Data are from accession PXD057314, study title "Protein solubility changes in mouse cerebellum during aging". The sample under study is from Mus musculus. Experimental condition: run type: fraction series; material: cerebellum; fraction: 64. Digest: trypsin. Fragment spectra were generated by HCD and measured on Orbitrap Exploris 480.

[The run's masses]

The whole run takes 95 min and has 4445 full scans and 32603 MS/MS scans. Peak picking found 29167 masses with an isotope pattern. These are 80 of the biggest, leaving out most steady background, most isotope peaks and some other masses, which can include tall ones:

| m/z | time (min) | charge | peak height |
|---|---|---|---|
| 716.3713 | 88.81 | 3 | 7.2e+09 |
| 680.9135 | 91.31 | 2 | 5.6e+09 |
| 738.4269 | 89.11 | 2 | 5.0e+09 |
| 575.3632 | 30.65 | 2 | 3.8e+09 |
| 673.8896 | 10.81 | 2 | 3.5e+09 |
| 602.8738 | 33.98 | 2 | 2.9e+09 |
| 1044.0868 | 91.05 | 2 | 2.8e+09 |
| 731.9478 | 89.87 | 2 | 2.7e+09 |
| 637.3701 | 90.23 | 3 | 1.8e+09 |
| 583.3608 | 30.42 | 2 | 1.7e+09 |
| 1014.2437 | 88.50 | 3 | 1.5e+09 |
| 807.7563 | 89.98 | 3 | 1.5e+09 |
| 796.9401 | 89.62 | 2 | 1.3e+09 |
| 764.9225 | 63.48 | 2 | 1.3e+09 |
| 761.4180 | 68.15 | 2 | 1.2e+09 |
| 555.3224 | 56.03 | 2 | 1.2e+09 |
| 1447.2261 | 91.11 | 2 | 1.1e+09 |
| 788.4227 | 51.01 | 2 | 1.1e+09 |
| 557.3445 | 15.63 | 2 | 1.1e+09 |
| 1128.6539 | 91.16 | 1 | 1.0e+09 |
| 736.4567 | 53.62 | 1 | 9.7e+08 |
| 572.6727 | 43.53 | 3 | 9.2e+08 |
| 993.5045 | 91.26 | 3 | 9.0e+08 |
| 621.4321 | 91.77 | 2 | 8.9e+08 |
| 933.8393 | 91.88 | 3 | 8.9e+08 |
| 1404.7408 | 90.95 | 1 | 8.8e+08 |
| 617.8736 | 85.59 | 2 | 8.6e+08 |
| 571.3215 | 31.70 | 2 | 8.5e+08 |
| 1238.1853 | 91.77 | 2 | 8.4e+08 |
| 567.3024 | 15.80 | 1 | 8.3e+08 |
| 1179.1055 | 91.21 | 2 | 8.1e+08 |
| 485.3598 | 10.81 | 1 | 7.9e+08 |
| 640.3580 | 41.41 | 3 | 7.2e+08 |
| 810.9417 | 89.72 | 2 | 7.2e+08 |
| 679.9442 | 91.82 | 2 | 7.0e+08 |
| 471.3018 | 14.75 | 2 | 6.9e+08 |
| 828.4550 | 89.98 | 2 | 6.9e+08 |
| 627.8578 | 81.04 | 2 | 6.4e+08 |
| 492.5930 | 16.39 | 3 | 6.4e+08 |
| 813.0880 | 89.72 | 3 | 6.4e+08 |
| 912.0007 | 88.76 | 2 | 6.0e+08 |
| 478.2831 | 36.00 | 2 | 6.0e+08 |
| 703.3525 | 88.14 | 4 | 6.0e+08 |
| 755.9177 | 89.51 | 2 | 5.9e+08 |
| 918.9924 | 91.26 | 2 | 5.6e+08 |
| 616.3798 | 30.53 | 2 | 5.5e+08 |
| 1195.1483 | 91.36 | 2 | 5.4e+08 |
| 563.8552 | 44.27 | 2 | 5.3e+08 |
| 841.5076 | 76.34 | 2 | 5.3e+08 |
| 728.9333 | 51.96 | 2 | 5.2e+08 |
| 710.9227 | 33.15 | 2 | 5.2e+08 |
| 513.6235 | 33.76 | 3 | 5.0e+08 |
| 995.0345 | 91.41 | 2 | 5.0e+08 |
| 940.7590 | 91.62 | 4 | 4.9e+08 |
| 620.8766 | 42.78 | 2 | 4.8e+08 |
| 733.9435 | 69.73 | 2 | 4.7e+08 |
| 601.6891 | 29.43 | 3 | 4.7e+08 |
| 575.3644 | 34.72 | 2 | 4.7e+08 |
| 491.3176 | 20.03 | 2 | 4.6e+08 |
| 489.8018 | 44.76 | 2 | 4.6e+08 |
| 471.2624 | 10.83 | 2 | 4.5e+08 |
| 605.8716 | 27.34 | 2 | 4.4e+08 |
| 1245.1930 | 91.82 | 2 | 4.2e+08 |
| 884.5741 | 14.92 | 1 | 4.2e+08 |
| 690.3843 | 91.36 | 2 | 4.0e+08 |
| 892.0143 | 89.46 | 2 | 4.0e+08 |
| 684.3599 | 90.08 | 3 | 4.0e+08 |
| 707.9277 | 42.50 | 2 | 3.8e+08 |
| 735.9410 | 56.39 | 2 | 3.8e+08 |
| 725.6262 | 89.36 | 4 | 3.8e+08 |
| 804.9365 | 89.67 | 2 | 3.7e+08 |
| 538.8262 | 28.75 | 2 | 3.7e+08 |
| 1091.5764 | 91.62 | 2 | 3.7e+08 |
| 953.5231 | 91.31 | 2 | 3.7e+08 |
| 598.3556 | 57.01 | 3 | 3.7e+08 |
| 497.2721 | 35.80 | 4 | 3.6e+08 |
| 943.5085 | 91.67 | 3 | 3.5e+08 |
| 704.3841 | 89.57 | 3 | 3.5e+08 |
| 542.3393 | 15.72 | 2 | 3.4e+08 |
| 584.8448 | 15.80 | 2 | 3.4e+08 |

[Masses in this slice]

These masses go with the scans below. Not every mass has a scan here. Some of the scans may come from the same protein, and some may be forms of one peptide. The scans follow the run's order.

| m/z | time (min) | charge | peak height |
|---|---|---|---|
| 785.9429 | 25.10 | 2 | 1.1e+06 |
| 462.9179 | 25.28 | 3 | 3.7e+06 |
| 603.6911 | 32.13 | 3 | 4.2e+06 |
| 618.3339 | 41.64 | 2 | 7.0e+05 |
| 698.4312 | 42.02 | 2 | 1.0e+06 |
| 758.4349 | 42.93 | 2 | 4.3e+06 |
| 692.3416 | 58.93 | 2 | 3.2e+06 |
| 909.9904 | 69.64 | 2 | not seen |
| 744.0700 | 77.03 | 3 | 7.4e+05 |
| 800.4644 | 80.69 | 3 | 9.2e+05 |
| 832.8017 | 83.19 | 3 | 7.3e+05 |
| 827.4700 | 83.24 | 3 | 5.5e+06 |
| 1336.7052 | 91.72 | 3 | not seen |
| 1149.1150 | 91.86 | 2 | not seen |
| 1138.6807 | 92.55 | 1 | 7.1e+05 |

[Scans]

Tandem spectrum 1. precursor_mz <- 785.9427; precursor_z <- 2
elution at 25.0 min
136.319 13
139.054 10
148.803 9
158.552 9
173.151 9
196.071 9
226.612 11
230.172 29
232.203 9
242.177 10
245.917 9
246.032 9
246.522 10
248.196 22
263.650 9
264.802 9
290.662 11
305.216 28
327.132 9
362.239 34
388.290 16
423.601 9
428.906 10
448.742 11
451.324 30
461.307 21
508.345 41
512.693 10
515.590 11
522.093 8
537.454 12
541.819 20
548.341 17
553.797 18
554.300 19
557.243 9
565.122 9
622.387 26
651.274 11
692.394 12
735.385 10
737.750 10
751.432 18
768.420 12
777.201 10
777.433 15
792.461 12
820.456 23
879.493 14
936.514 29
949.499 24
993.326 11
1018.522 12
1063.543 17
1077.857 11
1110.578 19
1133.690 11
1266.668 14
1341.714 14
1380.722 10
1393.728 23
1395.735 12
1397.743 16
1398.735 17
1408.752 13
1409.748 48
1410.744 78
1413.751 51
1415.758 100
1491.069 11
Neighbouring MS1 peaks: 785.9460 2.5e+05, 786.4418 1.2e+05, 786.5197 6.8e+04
Suggested sequence: (tmtpro)-GVSSGQENGK(tmtpro) - 99%
From: Cell adhesion molecule 4 (Cadm4, Q8R464)
Annotation:
305.216 whole tag
362.239 b1
451.324 y1
461.307 b2
508.345 y2
548.341 b3
622.387 y3
692.394 b5
751.432 y4
777.433 precursor-NH3++
792.461 a6
820.456 b6
879.493 y5
936.514 y6
949.499 b7
1063.543 b8
1110.578 y8

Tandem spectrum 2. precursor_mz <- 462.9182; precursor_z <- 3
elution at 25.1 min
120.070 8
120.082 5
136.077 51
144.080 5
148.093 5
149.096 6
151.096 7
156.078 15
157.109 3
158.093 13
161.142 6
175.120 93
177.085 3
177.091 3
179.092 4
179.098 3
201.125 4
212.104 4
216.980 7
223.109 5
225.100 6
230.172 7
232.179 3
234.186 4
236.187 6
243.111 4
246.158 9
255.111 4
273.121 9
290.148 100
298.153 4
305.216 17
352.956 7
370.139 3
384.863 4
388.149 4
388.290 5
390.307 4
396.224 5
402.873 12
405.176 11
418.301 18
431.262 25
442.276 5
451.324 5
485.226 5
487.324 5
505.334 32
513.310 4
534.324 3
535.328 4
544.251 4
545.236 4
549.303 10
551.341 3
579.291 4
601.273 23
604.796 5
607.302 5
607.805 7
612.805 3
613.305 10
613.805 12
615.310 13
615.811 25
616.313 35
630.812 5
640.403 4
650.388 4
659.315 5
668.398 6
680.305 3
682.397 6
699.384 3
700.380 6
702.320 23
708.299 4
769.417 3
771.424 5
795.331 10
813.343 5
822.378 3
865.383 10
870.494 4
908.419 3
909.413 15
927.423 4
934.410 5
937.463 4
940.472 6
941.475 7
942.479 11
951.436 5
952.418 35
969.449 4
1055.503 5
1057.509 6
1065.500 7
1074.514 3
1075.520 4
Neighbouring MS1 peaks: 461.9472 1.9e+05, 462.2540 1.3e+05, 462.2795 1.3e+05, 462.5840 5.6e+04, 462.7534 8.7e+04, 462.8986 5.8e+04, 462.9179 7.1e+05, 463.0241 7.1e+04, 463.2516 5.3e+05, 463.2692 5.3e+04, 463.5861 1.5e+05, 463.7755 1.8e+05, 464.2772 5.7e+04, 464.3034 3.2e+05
Suggested sequence: (tmtpro)-LSYTGRDDR - 99%
From: Cap-specific mRNA (nucleoside-2'-O-)-methyltransferase 1 (Cmtr1, Q9DBC3)
Annotation:
136.077 imm. Y
157.109 y1-H2O
158.093 y1-NH3
175.120 y1
273.121 y2-NH3
290.148 y2
305.216 whole tag
388.149 y3-NH3
390.307 a1
405.176 y3
418.301 b1
485.226 y8++
487.324 b2-H2O
505.334 b2
544.251 y4-NH3
549.303 b7++
601.273 y5-NH3
640.403 a3
650.388 b3-H2O
668.398 b3
702.320 y6-NH3
865.383 y7-NH3
951.436 y8-H2O
952.418 y8-NH3
969.449 y8

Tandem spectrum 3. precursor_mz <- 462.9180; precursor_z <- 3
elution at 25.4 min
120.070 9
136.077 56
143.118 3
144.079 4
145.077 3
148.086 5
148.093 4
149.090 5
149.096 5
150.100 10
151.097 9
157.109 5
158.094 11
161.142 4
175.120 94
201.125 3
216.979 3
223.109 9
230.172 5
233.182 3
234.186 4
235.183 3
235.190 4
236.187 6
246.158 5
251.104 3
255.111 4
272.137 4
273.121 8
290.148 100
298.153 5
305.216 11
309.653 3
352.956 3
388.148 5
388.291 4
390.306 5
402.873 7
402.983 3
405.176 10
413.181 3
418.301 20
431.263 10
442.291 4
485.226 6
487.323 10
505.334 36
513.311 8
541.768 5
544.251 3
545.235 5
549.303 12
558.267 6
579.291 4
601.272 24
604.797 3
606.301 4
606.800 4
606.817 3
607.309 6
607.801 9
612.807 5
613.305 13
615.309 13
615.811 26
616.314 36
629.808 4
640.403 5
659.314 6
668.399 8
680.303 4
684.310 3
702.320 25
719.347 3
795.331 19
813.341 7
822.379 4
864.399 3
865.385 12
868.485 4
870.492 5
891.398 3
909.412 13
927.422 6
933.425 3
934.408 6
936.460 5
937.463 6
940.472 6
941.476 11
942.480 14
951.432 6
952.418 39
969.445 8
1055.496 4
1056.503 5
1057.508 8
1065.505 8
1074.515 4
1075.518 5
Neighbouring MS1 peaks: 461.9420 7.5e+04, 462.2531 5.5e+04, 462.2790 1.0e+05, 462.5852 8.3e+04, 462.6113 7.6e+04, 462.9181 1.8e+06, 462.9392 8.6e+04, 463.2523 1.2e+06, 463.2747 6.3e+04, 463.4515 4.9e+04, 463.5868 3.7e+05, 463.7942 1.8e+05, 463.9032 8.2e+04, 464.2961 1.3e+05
Same precursor as scan 2 and at about the same time. Recurring here: scan 2's b2, b3, b7++, y1, y2, y3, y8 and y8++.
Suggested sequence: (tmtpro)-LSYTGRDDR - 99%
From: Cap-specific mRNA (nucleoside-2'-O-)-methyltransferase 1 (Cmtr1, Q9DBC3)
Annotation:
136.077 imm. Y
157.109 y1-H2O
158.094 y1-NH3
175.120 y1
223.109 internal SY-CO
251.104 internal SY
272.137 y2-H2O
273.121 y2-NH3
290.148 y2
305.216 whole tag
309.653 y5++
388.148 y3-NH3
390.306 a1
405.176 y3
418.301 b1
485.226 y8++
487.323 b2-H2O
505.334 b2
544.251 y4-NH3
549.303 b7++
601.272 y5-NH3
606.817 b8++
640.403 a3
668.399 b3
702.320 y6-NH3
719.347 y6
864.399 y7-H2O
865.385 y7-NH3
951.432 y8-H2O
952.418 y8-NH3
969.445 y8

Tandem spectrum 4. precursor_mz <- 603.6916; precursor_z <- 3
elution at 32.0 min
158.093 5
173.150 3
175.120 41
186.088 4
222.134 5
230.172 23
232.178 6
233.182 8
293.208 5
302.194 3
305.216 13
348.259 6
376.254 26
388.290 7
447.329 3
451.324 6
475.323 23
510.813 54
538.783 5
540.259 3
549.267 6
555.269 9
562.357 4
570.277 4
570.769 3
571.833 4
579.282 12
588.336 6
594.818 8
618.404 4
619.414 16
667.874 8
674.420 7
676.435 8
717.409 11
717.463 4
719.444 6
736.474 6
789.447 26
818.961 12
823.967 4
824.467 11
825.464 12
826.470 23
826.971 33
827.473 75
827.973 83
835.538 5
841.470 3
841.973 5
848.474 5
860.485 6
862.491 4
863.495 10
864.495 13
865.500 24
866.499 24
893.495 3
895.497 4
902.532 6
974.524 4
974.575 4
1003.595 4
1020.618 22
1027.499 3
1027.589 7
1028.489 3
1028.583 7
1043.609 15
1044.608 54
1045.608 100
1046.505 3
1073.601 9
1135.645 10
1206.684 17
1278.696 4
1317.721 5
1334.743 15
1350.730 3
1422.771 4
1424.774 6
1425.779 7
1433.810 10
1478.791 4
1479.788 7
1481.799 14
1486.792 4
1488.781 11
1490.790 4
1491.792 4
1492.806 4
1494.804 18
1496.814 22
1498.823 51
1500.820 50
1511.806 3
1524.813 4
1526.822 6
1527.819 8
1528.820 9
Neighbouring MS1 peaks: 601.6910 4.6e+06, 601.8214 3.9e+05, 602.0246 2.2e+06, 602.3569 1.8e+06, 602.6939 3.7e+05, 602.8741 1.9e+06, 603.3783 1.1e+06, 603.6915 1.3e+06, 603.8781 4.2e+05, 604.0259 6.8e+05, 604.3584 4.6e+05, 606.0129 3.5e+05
Suggested sequence: (tmtpro)-AVQADGQVK(tmtpro)ER - 99%
From: Programmed cell death 6-interacting protein (Pdcd6ip, Q9WU78)
Annotation:
158.093 y1-NH3
175.120 y1
305.216 whole tag
348.259 a1
376.254 b1
447.329 a2
475.323 b2
510.813 y6++
667.874 y9++
674.420 b4
717.409 y10++
717.463 internal GQVK(tmtpro)
719.444 y3-NH3
736.474 y3
789.447 b5
835.538 y4
974.524 b7
1003.595 y6-NH3
1020.618 y6
1045.608 a8
1073.601 b8
1135.645 y7
1206.684 y8
1317.721 y9-NH3
1334.743 y9
1433.810 y10

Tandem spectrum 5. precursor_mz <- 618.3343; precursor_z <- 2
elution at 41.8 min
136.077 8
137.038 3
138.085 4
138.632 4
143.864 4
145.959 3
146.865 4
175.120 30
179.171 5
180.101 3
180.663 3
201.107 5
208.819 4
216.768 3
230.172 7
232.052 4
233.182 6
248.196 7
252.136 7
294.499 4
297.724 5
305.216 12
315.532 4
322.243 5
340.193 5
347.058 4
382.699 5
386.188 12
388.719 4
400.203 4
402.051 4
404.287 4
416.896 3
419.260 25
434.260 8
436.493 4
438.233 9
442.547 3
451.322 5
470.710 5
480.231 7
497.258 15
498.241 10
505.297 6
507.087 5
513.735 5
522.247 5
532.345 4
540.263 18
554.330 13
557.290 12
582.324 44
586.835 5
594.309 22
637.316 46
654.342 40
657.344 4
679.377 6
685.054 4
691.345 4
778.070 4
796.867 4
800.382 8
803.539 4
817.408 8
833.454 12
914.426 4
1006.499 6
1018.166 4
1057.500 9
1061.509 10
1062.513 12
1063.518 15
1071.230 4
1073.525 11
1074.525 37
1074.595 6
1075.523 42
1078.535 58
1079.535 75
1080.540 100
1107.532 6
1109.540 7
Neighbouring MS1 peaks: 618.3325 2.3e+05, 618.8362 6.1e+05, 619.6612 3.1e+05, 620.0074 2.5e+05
Suggested sequence: (tmtpro)-NYPPGPMR - 95%
From: unspecific monooxygenase (Cyp2j9, Q924D1)
Annotation:
136.077 imm. Y
175.120 y1
252.136 internal PPG
305.216 whole tag
386.188 y3-NH3
419.260 b1
480.231 internal PPGPM
540.263 y5-NH3
554.330 a2
557.290 y5
582.324 b2
637.316 y6-NH3
654.342 y6
679.377 b3
800.382 y7-NH3
817.408 y7
833.454 b5

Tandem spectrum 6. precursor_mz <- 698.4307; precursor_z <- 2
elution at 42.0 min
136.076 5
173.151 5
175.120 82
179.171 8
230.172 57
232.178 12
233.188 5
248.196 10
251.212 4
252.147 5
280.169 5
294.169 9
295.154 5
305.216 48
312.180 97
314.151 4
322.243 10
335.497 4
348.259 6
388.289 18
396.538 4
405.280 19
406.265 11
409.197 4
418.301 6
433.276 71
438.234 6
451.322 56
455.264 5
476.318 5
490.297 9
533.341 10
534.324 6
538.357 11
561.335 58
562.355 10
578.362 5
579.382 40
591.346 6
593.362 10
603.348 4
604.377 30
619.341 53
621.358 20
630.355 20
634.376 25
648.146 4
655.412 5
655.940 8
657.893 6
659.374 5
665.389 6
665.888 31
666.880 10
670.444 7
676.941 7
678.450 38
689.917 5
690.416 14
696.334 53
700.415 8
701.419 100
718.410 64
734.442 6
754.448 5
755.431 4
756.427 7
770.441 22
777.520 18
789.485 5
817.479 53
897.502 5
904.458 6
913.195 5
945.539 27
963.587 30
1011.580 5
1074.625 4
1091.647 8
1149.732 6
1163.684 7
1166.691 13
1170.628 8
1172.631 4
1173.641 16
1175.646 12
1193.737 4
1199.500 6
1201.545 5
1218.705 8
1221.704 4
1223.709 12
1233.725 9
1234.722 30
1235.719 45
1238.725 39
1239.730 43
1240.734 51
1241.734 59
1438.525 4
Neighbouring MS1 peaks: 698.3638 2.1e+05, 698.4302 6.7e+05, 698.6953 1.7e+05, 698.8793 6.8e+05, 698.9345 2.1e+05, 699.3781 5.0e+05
Suggested sequence: (tmtpro)-QGEVVQK(tmtpro) - 99%
From: Negative elongation factor B (Nelfb, Q8C4Y3)
Annotation:
305.216 whole tag
405.280 a1
433.276 b1
451.322 y1
490.297 b2
562.355 y2-NH3
579.382 y2
591.346 a3
619.341 b3
678.450 y3
689.917 precursor-NH3++
690.416 a4
718.410 b4
777.520 y4
789.485 a5
817.479 b5
945.539 b6
963.587 y6

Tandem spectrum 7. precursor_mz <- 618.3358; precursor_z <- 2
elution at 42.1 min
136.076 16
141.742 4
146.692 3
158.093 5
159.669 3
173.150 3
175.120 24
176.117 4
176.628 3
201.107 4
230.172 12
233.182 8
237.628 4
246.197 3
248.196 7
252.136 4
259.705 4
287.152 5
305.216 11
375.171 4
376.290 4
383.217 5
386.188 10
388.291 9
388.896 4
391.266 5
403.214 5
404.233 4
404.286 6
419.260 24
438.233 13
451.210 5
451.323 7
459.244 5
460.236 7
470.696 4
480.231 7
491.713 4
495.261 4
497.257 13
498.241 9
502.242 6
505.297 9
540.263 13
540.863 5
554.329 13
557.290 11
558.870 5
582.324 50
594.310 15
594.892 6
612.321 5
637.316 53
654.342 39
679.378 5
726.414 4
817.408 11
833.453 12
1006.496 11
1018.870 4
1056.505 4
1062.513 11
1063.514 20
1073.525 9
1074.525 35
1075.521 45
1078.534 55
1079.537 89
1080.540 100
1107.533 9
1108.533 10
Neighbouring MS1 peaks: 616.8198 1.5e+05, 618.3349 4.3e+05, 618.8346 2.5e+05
The same precursor as scan 5 and at about the same time. Recurring here: that scan's b1, b2, b3, b5, y1, y5, y6 and y7.
Suggested sequence: (tmtpro)-NYPPGPMR - 99%
From: unspecific monooxygenase (Cyp2j9, Q924D1)
Annotation:
136.076 imm. Y
158.093 y1-NH3
175.120 y1
252.136 internal PPG
305.216 whole tag
386.188 y3-NH3
391.266 a1
403.214 y3
419.260 b1
460.236 y4
480.231 internal PPGPM
540.263 y5-NH3
554.329 a2
557.290 y5
582.324 b2
637.316 y6-NH3
654.342 y6
679.378 b3
817.408 y7
833.453 b5

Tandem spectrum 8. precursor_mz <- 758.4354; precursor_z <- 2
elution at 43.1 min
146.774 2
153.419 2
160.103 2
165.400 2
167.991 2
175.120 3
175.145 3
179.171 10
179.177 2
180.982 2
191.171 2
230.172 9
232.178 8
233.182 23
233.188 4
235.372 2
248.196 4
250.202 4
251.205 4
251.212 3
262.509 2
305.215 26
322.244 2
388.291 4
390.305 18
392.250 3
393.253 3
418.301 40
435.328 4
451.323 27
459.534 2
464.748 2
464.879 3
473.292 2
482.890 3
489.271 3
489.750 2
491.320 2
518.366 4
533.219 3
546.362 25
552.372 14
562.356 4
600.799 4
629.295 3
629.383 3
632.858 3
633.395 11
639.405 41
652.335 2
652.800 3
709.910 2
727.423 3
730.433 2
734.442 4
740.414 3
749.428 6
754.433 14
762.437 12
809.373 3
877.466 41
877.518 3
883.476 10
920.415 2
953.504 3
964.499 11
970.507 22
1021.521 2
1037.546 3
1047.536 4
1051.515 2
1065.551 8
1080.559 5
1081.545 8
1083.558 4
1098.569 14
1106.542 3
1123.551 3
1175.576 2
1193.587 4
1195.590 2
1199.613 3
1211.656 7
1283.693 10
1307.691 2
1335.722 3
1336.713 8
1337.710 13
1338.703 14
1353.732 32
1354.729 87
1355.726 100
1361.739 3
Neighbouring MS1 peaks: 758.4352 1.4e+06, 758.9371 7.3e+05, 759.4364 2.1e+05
Suggested sequence: (tmtpro)-LQSEDSTK(tmtpro) - 99%
From: Tyrosine-protein kinase BAZ1B (Baz1b, Q9Z277)
Annotation:
305.215 whole tag
390.305 a1
418.301 b1
451.323 y1
518.366 a2
546.362 b2
552.372 y2
633.395 b3
639.405 y3
734.442 a4
749.428 precursor-H2O++
754.433 y4
762.437 b4
877.466 b5
883.476 y5
964.499 b6
970.507 y6
1037.546 a7
1047.536 b7-H2O
1065.551 b7
1080.559 y7-H2O
1081.545 y7-NH3
1098.569 y7

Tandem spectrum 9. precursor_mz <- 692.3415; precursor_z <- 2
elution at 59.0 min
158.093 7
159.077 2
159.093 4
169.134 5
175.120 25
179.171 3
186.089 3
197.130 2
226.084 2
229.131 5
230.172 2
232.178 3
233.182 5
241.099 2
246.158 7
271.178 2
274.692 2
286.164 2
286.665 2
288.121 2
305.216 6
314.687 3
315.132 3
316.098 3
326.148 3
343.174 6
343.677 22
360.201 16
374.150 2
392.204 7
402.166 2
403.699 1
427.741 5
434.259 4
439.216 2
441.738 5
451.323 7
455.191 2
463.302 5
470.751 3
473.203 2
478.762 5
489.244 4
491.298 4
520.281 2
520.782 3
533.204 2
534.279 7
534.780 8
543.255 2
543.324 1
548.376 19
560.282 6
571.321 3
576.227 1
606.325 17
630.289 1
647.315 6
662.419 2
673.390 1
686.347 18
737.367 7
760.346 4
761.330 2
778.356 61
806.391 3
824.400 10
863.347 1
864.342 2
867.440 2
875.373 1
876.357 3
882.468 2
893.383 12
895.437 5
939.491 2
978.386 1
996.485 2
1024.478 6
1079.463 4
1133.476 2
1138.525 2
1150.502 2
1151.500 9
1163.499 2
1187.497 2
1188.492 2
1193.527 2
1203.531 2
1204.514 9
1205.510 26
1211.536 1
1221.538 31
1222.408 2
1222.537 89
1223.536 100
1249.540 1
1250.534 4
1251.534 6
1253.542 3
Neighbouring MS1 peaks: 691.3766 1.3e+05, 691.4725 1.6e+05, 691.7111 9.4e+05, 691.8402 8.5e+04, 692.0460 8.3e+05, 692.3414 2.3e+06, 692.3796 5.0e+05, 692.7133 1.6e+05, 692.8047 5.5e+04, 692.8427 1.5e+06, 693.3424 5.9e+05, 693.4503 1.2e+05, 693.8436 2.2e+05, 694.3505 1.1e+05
Suggested sequence: (tmtpro)-WDMSAENAR - 99%
From: Tyrosine-protein kinase BAZ1B (Baz1b, Q9Z277)
Annotation:
158.093 y1-NH3
159.093 imm. W
175.120 y1
229.131 y2-NH3
246.158 y2
288.121 internal SAE
305.216 whole tag
315.132 internal AEN
343.174 y3-NH3
360.201 y3
402.166 internal SAEN
463.302 a1
489.244 y4
491.298 b1
543.255 y5-NH3
560.282 y5
606.325 b2
630.289 y6-NH3
647.315 y6
737.367 b3
760.346 y7-H2O
761.330 y7-NH3
778.356 y7
806.391 b4-H2O
824.400 b4
867.440 a5
875.373 y8-H2O
876.357 y8-NH3
893.383 y8
895.437 b5
996.485 a6
1024.478 b6
1138.525 b7

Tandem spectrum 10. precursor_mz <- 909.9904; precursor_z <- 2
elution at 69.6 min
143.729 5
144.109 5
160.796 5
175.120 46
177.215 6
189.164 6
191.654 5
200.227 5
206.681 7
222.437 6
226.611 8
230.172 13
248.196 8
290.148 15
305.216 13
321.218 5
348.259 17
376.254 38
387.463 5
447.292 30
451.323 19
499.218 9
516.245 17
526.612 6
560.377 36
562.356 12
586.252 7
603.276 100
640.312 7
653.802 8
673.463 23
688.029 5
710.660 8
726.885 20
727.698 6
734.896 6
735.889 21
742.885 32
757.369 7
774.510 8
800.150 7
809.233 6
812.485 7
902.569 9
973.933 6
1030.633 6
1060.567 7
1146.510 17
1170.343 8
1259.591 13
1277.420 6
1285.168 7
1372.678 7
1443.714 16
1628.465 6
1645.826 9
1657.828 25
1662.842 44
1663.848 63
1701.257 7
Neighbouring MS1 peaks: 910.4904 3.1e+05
Suggested sequence: (tmtpro)-AALLTQQADSPEDR - 99%
From: Zinc phosphodiesterase ELAC protein 2 (Elac2, Q80Y81)
Annotation:
175.120 y1
290.148 y2
305.216 whole tag
348.259 a1
376.254 b1
447.292 b2
499.218 y4-NH3
516.245 y4
560.377 b3
586.252 y5-NH3
603.276 y5
673.463 b4
774.510 b5
902.569 b6
1030.633 b7
1146.510 y10
1259.591 y11
1372.678 y12
1443.714 y13

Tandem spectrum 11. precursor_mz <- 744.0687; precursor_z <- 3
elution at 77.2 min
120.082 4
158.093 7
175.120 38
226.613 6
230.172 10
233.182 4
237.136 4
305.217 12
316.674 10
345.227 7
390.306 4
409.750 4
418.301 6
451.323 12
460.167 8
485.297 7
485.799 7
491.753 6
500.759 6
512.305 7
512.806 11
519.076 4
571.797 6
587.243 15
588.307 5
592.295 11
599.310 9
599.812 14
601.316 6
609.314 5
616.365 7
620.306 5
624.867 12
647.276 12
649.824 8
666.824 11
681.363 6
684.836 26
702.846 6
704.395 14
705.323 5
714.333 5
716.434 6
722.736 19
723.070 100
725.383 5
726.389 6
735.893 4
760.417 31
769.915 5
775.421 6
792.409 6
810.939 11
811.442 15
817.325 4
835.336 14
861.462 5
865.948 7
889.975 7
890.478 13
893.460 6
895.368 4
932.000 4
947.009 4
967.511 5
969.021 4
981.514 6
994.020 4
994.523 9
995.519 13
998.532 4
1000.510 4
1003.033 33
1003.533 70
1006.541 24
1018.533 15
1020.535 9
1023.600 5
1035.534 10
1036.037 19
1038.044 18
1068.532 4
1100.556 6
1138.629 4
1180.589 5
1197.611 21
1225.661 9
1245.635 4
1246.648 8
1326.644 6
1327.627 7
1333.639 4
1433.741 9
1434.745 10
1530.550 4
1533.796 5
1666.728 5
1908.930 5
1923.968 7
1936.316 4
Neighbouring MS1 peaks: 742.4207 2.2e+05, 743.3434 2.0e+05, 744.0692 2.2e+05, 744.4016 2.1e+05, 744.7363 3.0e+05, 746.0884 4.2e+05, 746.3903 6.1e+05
Suggested sequence: (tmtpro)-M(ox)GTAVPRPPQDMGQLGVR - 90%
From: Splicing factor 3B subunit 2 (Sf3b2, Q3UJB0)
Annotation:
158.093 y1-NH3
175.120 y1
305.217 whole tag
599.310 y11++
599.812 y11++ isotope
681.363 b4
716.434 b5-CH4SO
722.736 precursor-CH4SO+++
735.893 b11++
760.417 y7
775.421 y14++
792.409 b12-H2O++
810.939 y15++
811.442 y15++ isotope
861.462 y16++
889.975 y17++
890.478 y17++ isotope
1100.556 y10
1180.589 y11-NH3
1197.611 y11
1433.741 y13-NH3
1434.745 y13-NH3 isotope

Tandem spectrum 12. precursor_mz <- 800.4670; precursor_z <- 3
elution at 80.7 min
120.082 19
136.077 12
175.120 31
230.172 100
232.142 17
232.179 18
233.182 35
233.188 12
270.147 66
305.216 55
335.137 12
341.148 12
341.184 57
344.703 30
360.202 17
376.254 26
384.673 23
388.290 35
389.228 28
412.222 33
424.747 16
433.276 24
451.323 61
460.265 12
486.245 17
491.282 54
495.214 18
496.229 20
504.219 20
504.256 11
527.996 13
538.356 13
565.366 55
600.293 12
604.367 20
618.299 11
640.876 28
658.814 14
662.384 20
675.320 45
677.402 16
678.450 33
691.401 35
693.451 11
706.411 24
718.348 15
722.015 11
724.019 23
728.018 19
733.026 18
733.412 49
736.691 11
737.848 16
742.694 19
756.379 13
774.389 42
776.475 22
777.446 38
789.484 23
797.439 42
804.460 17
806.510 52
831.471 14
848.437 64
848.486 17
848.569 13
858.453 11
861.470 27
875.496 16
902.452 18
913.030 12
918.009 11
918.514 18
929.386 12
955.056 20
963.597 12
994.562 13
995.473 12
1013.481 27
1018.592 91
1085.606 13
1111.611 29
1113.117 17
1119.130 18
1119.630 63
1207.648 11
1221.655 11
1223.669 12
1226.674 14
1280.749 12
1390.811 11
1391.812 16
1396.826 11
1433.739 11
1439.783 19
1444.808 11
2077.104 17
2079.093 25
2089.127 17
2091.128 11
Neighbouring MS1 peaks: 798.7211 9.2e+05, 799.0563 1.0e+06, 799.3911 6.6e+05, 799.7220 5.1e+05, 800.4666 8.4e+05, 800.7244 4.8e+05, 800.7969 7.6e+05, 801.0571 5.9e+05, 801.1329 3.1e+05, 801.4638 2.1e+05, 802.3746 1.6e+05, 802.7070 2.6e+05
Suggested sequence: (tmtpro)-ADLEDK(tmtpro)TPDQLNK(tmtpro) - 99%
From: 52 kDa repressor of the inhibitor of the protein kinase (Thap12, Q9CUX1)
Annotation:
305.216 whole tag
341.148 internal PDQ
376.254 b1
451.323 y1
491.282 b2
565.366 y2
604.367 b3
640.876 b6++
678.450 y3
691.401 b7++
733.412 b4
776.475 y8++
789.484 y4-NH3
797.439 b9++
806.510 y4
848.437 b5
861.470 b10++
918.009 b11++
918.514 b11++ isotope
955.056 y11++
1018.592 y6
1280.749 b6

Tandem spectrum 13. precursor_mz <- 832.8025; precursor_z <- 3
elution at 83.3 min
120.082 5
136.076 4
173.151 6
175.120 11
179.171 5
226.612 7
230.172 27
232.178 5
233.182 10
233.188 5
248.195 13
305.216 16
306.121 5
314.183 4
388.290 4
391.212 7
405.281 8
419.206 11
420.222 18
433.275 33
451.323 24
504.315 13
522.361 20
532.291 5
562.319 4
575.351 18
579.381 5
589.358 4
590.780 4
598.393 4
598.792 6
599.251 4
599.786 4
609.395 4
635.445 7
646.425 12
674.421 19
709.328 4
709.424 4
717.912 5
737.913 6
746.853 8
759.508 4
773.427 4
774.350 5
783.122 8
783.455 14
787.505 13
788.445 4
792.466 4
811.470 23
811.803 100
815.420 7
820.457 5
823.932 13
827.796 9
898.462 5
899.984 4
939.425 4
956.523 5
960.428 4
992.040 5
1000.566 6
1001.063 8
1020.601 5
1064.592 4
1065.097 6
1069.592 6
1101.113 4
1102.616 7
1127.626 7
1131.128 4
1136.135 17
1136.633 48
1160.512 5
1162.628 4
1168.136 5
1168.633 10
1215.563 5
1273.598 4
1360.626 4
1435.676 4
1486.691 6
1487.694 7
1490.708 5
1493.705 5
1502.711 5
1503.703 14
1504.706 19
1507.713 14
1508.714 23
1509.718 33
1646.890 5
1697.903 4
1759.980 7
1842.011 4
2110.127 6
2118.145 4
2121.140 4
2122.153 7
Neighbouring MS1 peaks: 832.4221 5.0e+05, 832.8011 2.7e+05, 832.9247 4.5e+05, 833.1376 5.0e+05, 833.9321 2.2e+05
Suggested sequence: (tmtpro)-QAAVLM(ox)EQERQQEIAK(tmtpro) - 99%
From: Splicing factor 3B subunit 2 (Sf3b2, Q3UJB0)
Annotation:
305.216 whole tag
405.281 a1
433.275 b1
451.323 y1
504.315 b2
522.361 y2
575.351 b3
635.445 y3
646.425 a4
674.421 b4
759.508 a5
787.505 b5
811.470 precursor-CH4SO+++
1020.601 y6

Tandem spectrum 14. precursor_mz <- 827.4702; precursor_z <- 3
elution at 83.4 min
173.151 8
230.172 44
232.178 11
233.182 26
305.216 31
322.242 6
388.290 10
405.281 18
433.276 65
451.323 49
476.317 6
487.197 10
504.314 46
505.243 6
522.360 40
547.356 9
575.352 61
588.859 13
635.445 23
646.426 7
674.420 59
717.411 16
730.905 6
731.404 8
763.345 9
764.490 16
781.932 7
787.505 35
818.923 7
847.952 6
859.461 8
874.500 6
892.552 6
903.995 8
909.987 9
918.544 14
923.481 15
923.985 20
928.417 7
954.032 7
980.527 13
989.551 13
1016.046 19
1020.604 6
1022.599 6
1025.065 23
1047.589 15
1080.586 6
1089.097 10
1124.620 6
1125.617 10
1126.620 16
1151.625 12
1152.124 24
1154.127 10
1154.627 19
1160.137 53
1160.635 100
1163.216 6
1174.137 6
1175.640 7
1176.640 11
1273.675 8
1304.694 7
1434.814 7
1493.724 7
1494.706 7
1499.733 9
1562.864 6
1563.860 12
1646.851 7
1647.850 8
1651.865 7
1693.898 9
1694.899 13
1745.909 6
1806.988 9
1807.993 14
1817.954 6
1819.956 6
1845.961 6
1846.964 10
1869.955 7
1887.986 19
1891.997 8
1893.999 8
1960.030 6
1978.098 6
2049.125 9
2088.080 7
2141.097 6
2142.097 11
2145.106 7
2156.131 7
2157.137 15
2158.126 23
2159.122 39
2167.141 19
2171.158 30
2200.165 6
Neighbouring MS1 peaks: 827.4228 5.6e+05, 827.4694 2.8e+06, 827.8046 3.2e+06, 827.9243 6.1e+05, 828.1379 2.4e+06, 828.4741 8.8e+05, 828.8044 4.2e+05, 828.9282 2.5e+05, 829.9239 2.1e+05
Relative to scan 13, this peptide measures about 16.00 Da lighter. Recurring here: scan 13's b2, b3, b4, b5, y1, y2, y3 and y6.
Suggested sequence: (tmtpro)-QAAVLMEQERQQEIAK(tmtpro) - 99%
From: Splicing factor 3B subunit 2 (Sf3b2, Q3UJB0)
Annotation:
305.216 whole tag
405.281 a1
433.276 b1
451.323 y1
476.317 a2
504.314 b2
522.360 y2
547.356 a3
575.352 b3
588.859 y7++
635.445 y3
646.426 a4
674.420 b4
717.411 y9++
730.905 b10++
731.404 b10++ isotope
764.490 y4
781.932 y10++
787.505 b5
892.552 y5
903.995 y12++
918.544 b6
923.481 b13++
923.985 b13++ isotope
980.527 y14-NH3++
1016.046 y15-NH3++
1020.604 y6
1047.589 b7
1175.640 b8
1304.694 b9
1562.864 y10
1693.898 y11
1694.899 y11 isotope
1806.988 y12
1807.993 y12 isotope
1817.954 a13
1845.961 b13
1846.964 b13 isotope

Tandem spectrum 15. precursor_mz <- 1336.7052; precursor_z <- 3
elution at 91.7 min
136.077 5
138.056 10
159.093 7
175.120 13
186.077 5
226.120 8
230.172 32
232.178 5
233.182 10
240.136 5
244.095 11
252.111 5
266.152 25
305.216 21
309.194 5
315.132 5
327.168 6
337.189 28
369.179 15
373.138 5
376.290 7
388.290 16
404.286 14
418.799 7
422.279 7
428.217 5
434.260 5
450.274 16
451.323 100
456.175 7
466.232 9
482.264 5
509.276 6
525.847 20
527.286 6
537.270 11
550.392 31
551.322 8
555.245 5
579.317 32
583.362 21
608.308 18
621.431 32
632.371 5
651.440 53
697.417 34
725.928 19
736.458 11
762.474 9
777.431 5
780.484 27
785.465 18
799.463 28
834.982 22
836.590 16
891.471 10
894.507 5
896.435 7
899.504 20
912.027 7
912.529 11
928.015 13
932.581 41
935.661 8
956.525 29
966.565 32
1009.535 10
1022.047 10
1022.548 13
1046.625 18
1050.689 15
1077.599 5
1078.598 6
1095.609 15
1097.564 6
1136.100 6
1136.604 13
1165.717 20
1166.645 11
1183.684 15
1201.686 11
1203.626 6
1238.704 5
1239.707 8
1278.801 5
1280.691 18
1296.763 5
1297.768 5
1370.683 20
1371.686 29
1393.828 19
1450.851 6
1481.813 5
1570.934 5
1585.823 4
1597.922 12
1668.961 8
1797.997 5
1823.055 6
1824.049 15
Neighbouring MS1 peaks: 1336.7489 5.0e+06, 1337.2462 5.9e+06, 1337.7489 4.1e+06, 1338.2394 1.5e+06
Suggested sequence: (tmtpro)-VK(tmtpro)VDDLDGFAEGGMIDQETVNAEWETVK(tmtpro) - 99%
From: SR-related and CTD-associated factor 8 (Scaf8, Q6DID3)
Annotation:
159.093 imm. W
244.095 internal DQ
305.216 whole tag
315.132 internal NAE
373.138 internal DQE
376.290 a1
404.286 b1
418.799 b2++
451.323 y1
525.847 b4++
550.392 y2
583.362 b5++
651.440 y3
697.417 b7++
725.928 b8++
762.474 y4-H2O
780.484 y4
799.463 b9++
834.982 b10++
836.590 b2
899.504 b11++
928.015 b12++
935.661 b3
956.525 b13++
966.565 y5
1022.047 b14++
1022.548 b14++ isotope
1050.689 b4
1077.599 y6-H2O
1078.598 b15++
1095.609 y6
1136.100 b16++
1136.604 b16++ isotope
1165.717 b5
1166.645 y7
1278.801 b6
1280.691 y8
1393.828 b7
1450.851 b8
1597.922 b9
1668.961 b10
1797.997 b11

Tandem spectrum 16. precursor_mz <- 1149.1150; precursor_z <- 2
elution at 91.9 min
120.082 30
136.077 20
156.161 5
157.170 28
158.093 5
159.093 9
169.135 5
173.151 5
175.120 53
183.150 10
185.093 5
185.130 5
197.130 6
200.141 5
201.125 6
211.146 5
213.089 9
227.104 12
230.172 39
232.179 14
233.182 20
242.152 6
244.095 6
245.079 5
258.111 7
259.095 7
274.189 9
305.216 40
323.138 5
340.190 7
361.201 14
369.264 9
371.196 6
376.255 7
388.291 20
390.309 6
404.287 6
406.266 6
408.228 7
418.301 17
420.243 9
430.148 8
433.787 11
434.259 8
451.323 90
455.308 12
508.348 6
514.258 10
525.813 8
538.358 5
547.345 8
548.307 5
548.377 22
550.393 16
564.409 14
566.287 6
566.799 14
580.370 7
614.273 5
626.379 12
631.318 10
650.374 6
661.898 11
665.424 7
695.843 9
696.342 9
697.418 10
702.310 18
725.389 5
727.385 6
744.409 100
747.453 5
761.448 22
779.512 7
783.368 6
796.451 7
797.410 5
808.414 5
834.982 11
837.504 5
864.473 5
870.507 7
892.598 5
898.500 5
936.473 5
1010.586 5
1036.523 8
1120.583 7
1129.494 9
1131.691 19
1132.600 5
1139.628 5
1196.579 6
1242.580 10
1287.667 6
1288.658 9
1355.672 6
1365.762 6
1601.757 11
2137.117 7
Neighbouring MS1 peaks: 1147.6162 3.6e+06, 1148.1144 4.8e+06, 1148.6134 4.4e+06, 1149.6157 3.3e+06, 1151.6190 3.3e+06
Suggested sequence: (tmtpro)-LETSEFFELTSEEK(tmtpro) - 99%
From: Tyrosine-protein kinase BAZ1B (Baz1b, Q9Z277)
Annotation:
120.082 imm. F
305.216 whole tag
390.309 a1
418.301 b1
451.323 y1
547.345 b2
580.370 y2
796.451 y4
864.473 b5
1010.586 y6
1139.628 y7
1287.667 b8

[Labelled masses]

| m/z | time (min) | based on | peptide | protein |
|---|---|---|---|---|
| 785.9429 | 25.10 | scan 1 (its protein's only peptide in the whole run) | (tmtpro)-GVSSGQENGK(tmtpro) | Cadm4 (rests on one peptide) |
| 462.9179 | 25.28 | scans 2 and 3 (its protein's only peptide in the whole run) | (tmtpro)-LSYTGRDDR | Cmtr1 (rests on one peptide) |
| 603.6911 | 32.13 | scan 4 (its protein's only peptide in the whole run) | (tmtpro)-AVQADGQVK(tmtpro)ER | Pdcd6ip (rests on one peptide) |
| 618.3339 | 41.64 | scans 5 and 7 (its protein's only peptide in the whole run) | (tmtpro)-NYPPGPMR | Cyp2j9 (rests on one peptide) |
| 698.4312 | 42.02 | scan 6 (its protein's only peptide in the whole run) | (tmtpro)-QGEVVQK(tmtpro) | Nelfb (rests on one peptide) |
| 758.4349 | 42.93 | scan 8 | (tmtpro)-LQSEDSTK(tmtpro) | Baz1b |
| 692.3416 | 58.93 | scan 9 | (tmtpro)-WDMSAENAR | Baz1b |
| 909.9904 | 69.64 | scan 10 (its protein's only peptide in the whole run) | (tmtpro)-AALLTQQADSPEDR | Elac2 (rests on one peptide) |
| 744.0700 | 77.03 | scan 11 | (tmtpro)-M(ox)GTAVPRPPQDMGQLGVR | Sf3b2 |
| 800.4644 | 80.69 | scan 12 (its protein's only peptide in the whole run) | (tmtpro)-ADLEDK(tmtpro)TPDQLNK(tmtpro) | Thap12 (rests on one peptide) |
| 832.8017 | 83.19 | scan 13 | (tmtpro)-QAAVLM(ox)EQERQQEIAK(tmtpro) | Sf3b2 |
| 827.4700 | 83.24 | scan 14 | (tmtpro)-QAAVLMEQERQQEIAK(tmtpro) | Sf3b2 |
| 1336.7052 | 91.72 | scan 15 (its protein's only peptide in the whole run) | (tmtpro)-VK(tmtpro)VDDLDGFAEGGMIDQETVNAEWETVK(tmtpro) | Scaf8 (rests on one peptide) |
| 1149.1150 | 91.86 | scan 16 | (tmtpro)-LETSEFFELTSEEK(tmtpro) | Baz1b |
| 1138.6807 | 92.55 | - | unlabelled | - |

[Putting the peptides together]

- Scans 8, 9 and 16: 3 peptides of Tyrosine-protein kinase BAZ1B (Baz1b, Q9Z277). These scans cover residues 733-746, 1122-1129 and 1178-1186 of its 1479 residues.
- Scans 11, 13 and 14: 2 peptides of Splicing factor 3B subunit 2 (Sf3b2, Q3UJB0). These scans cover residues 166-199 of its 878 residues.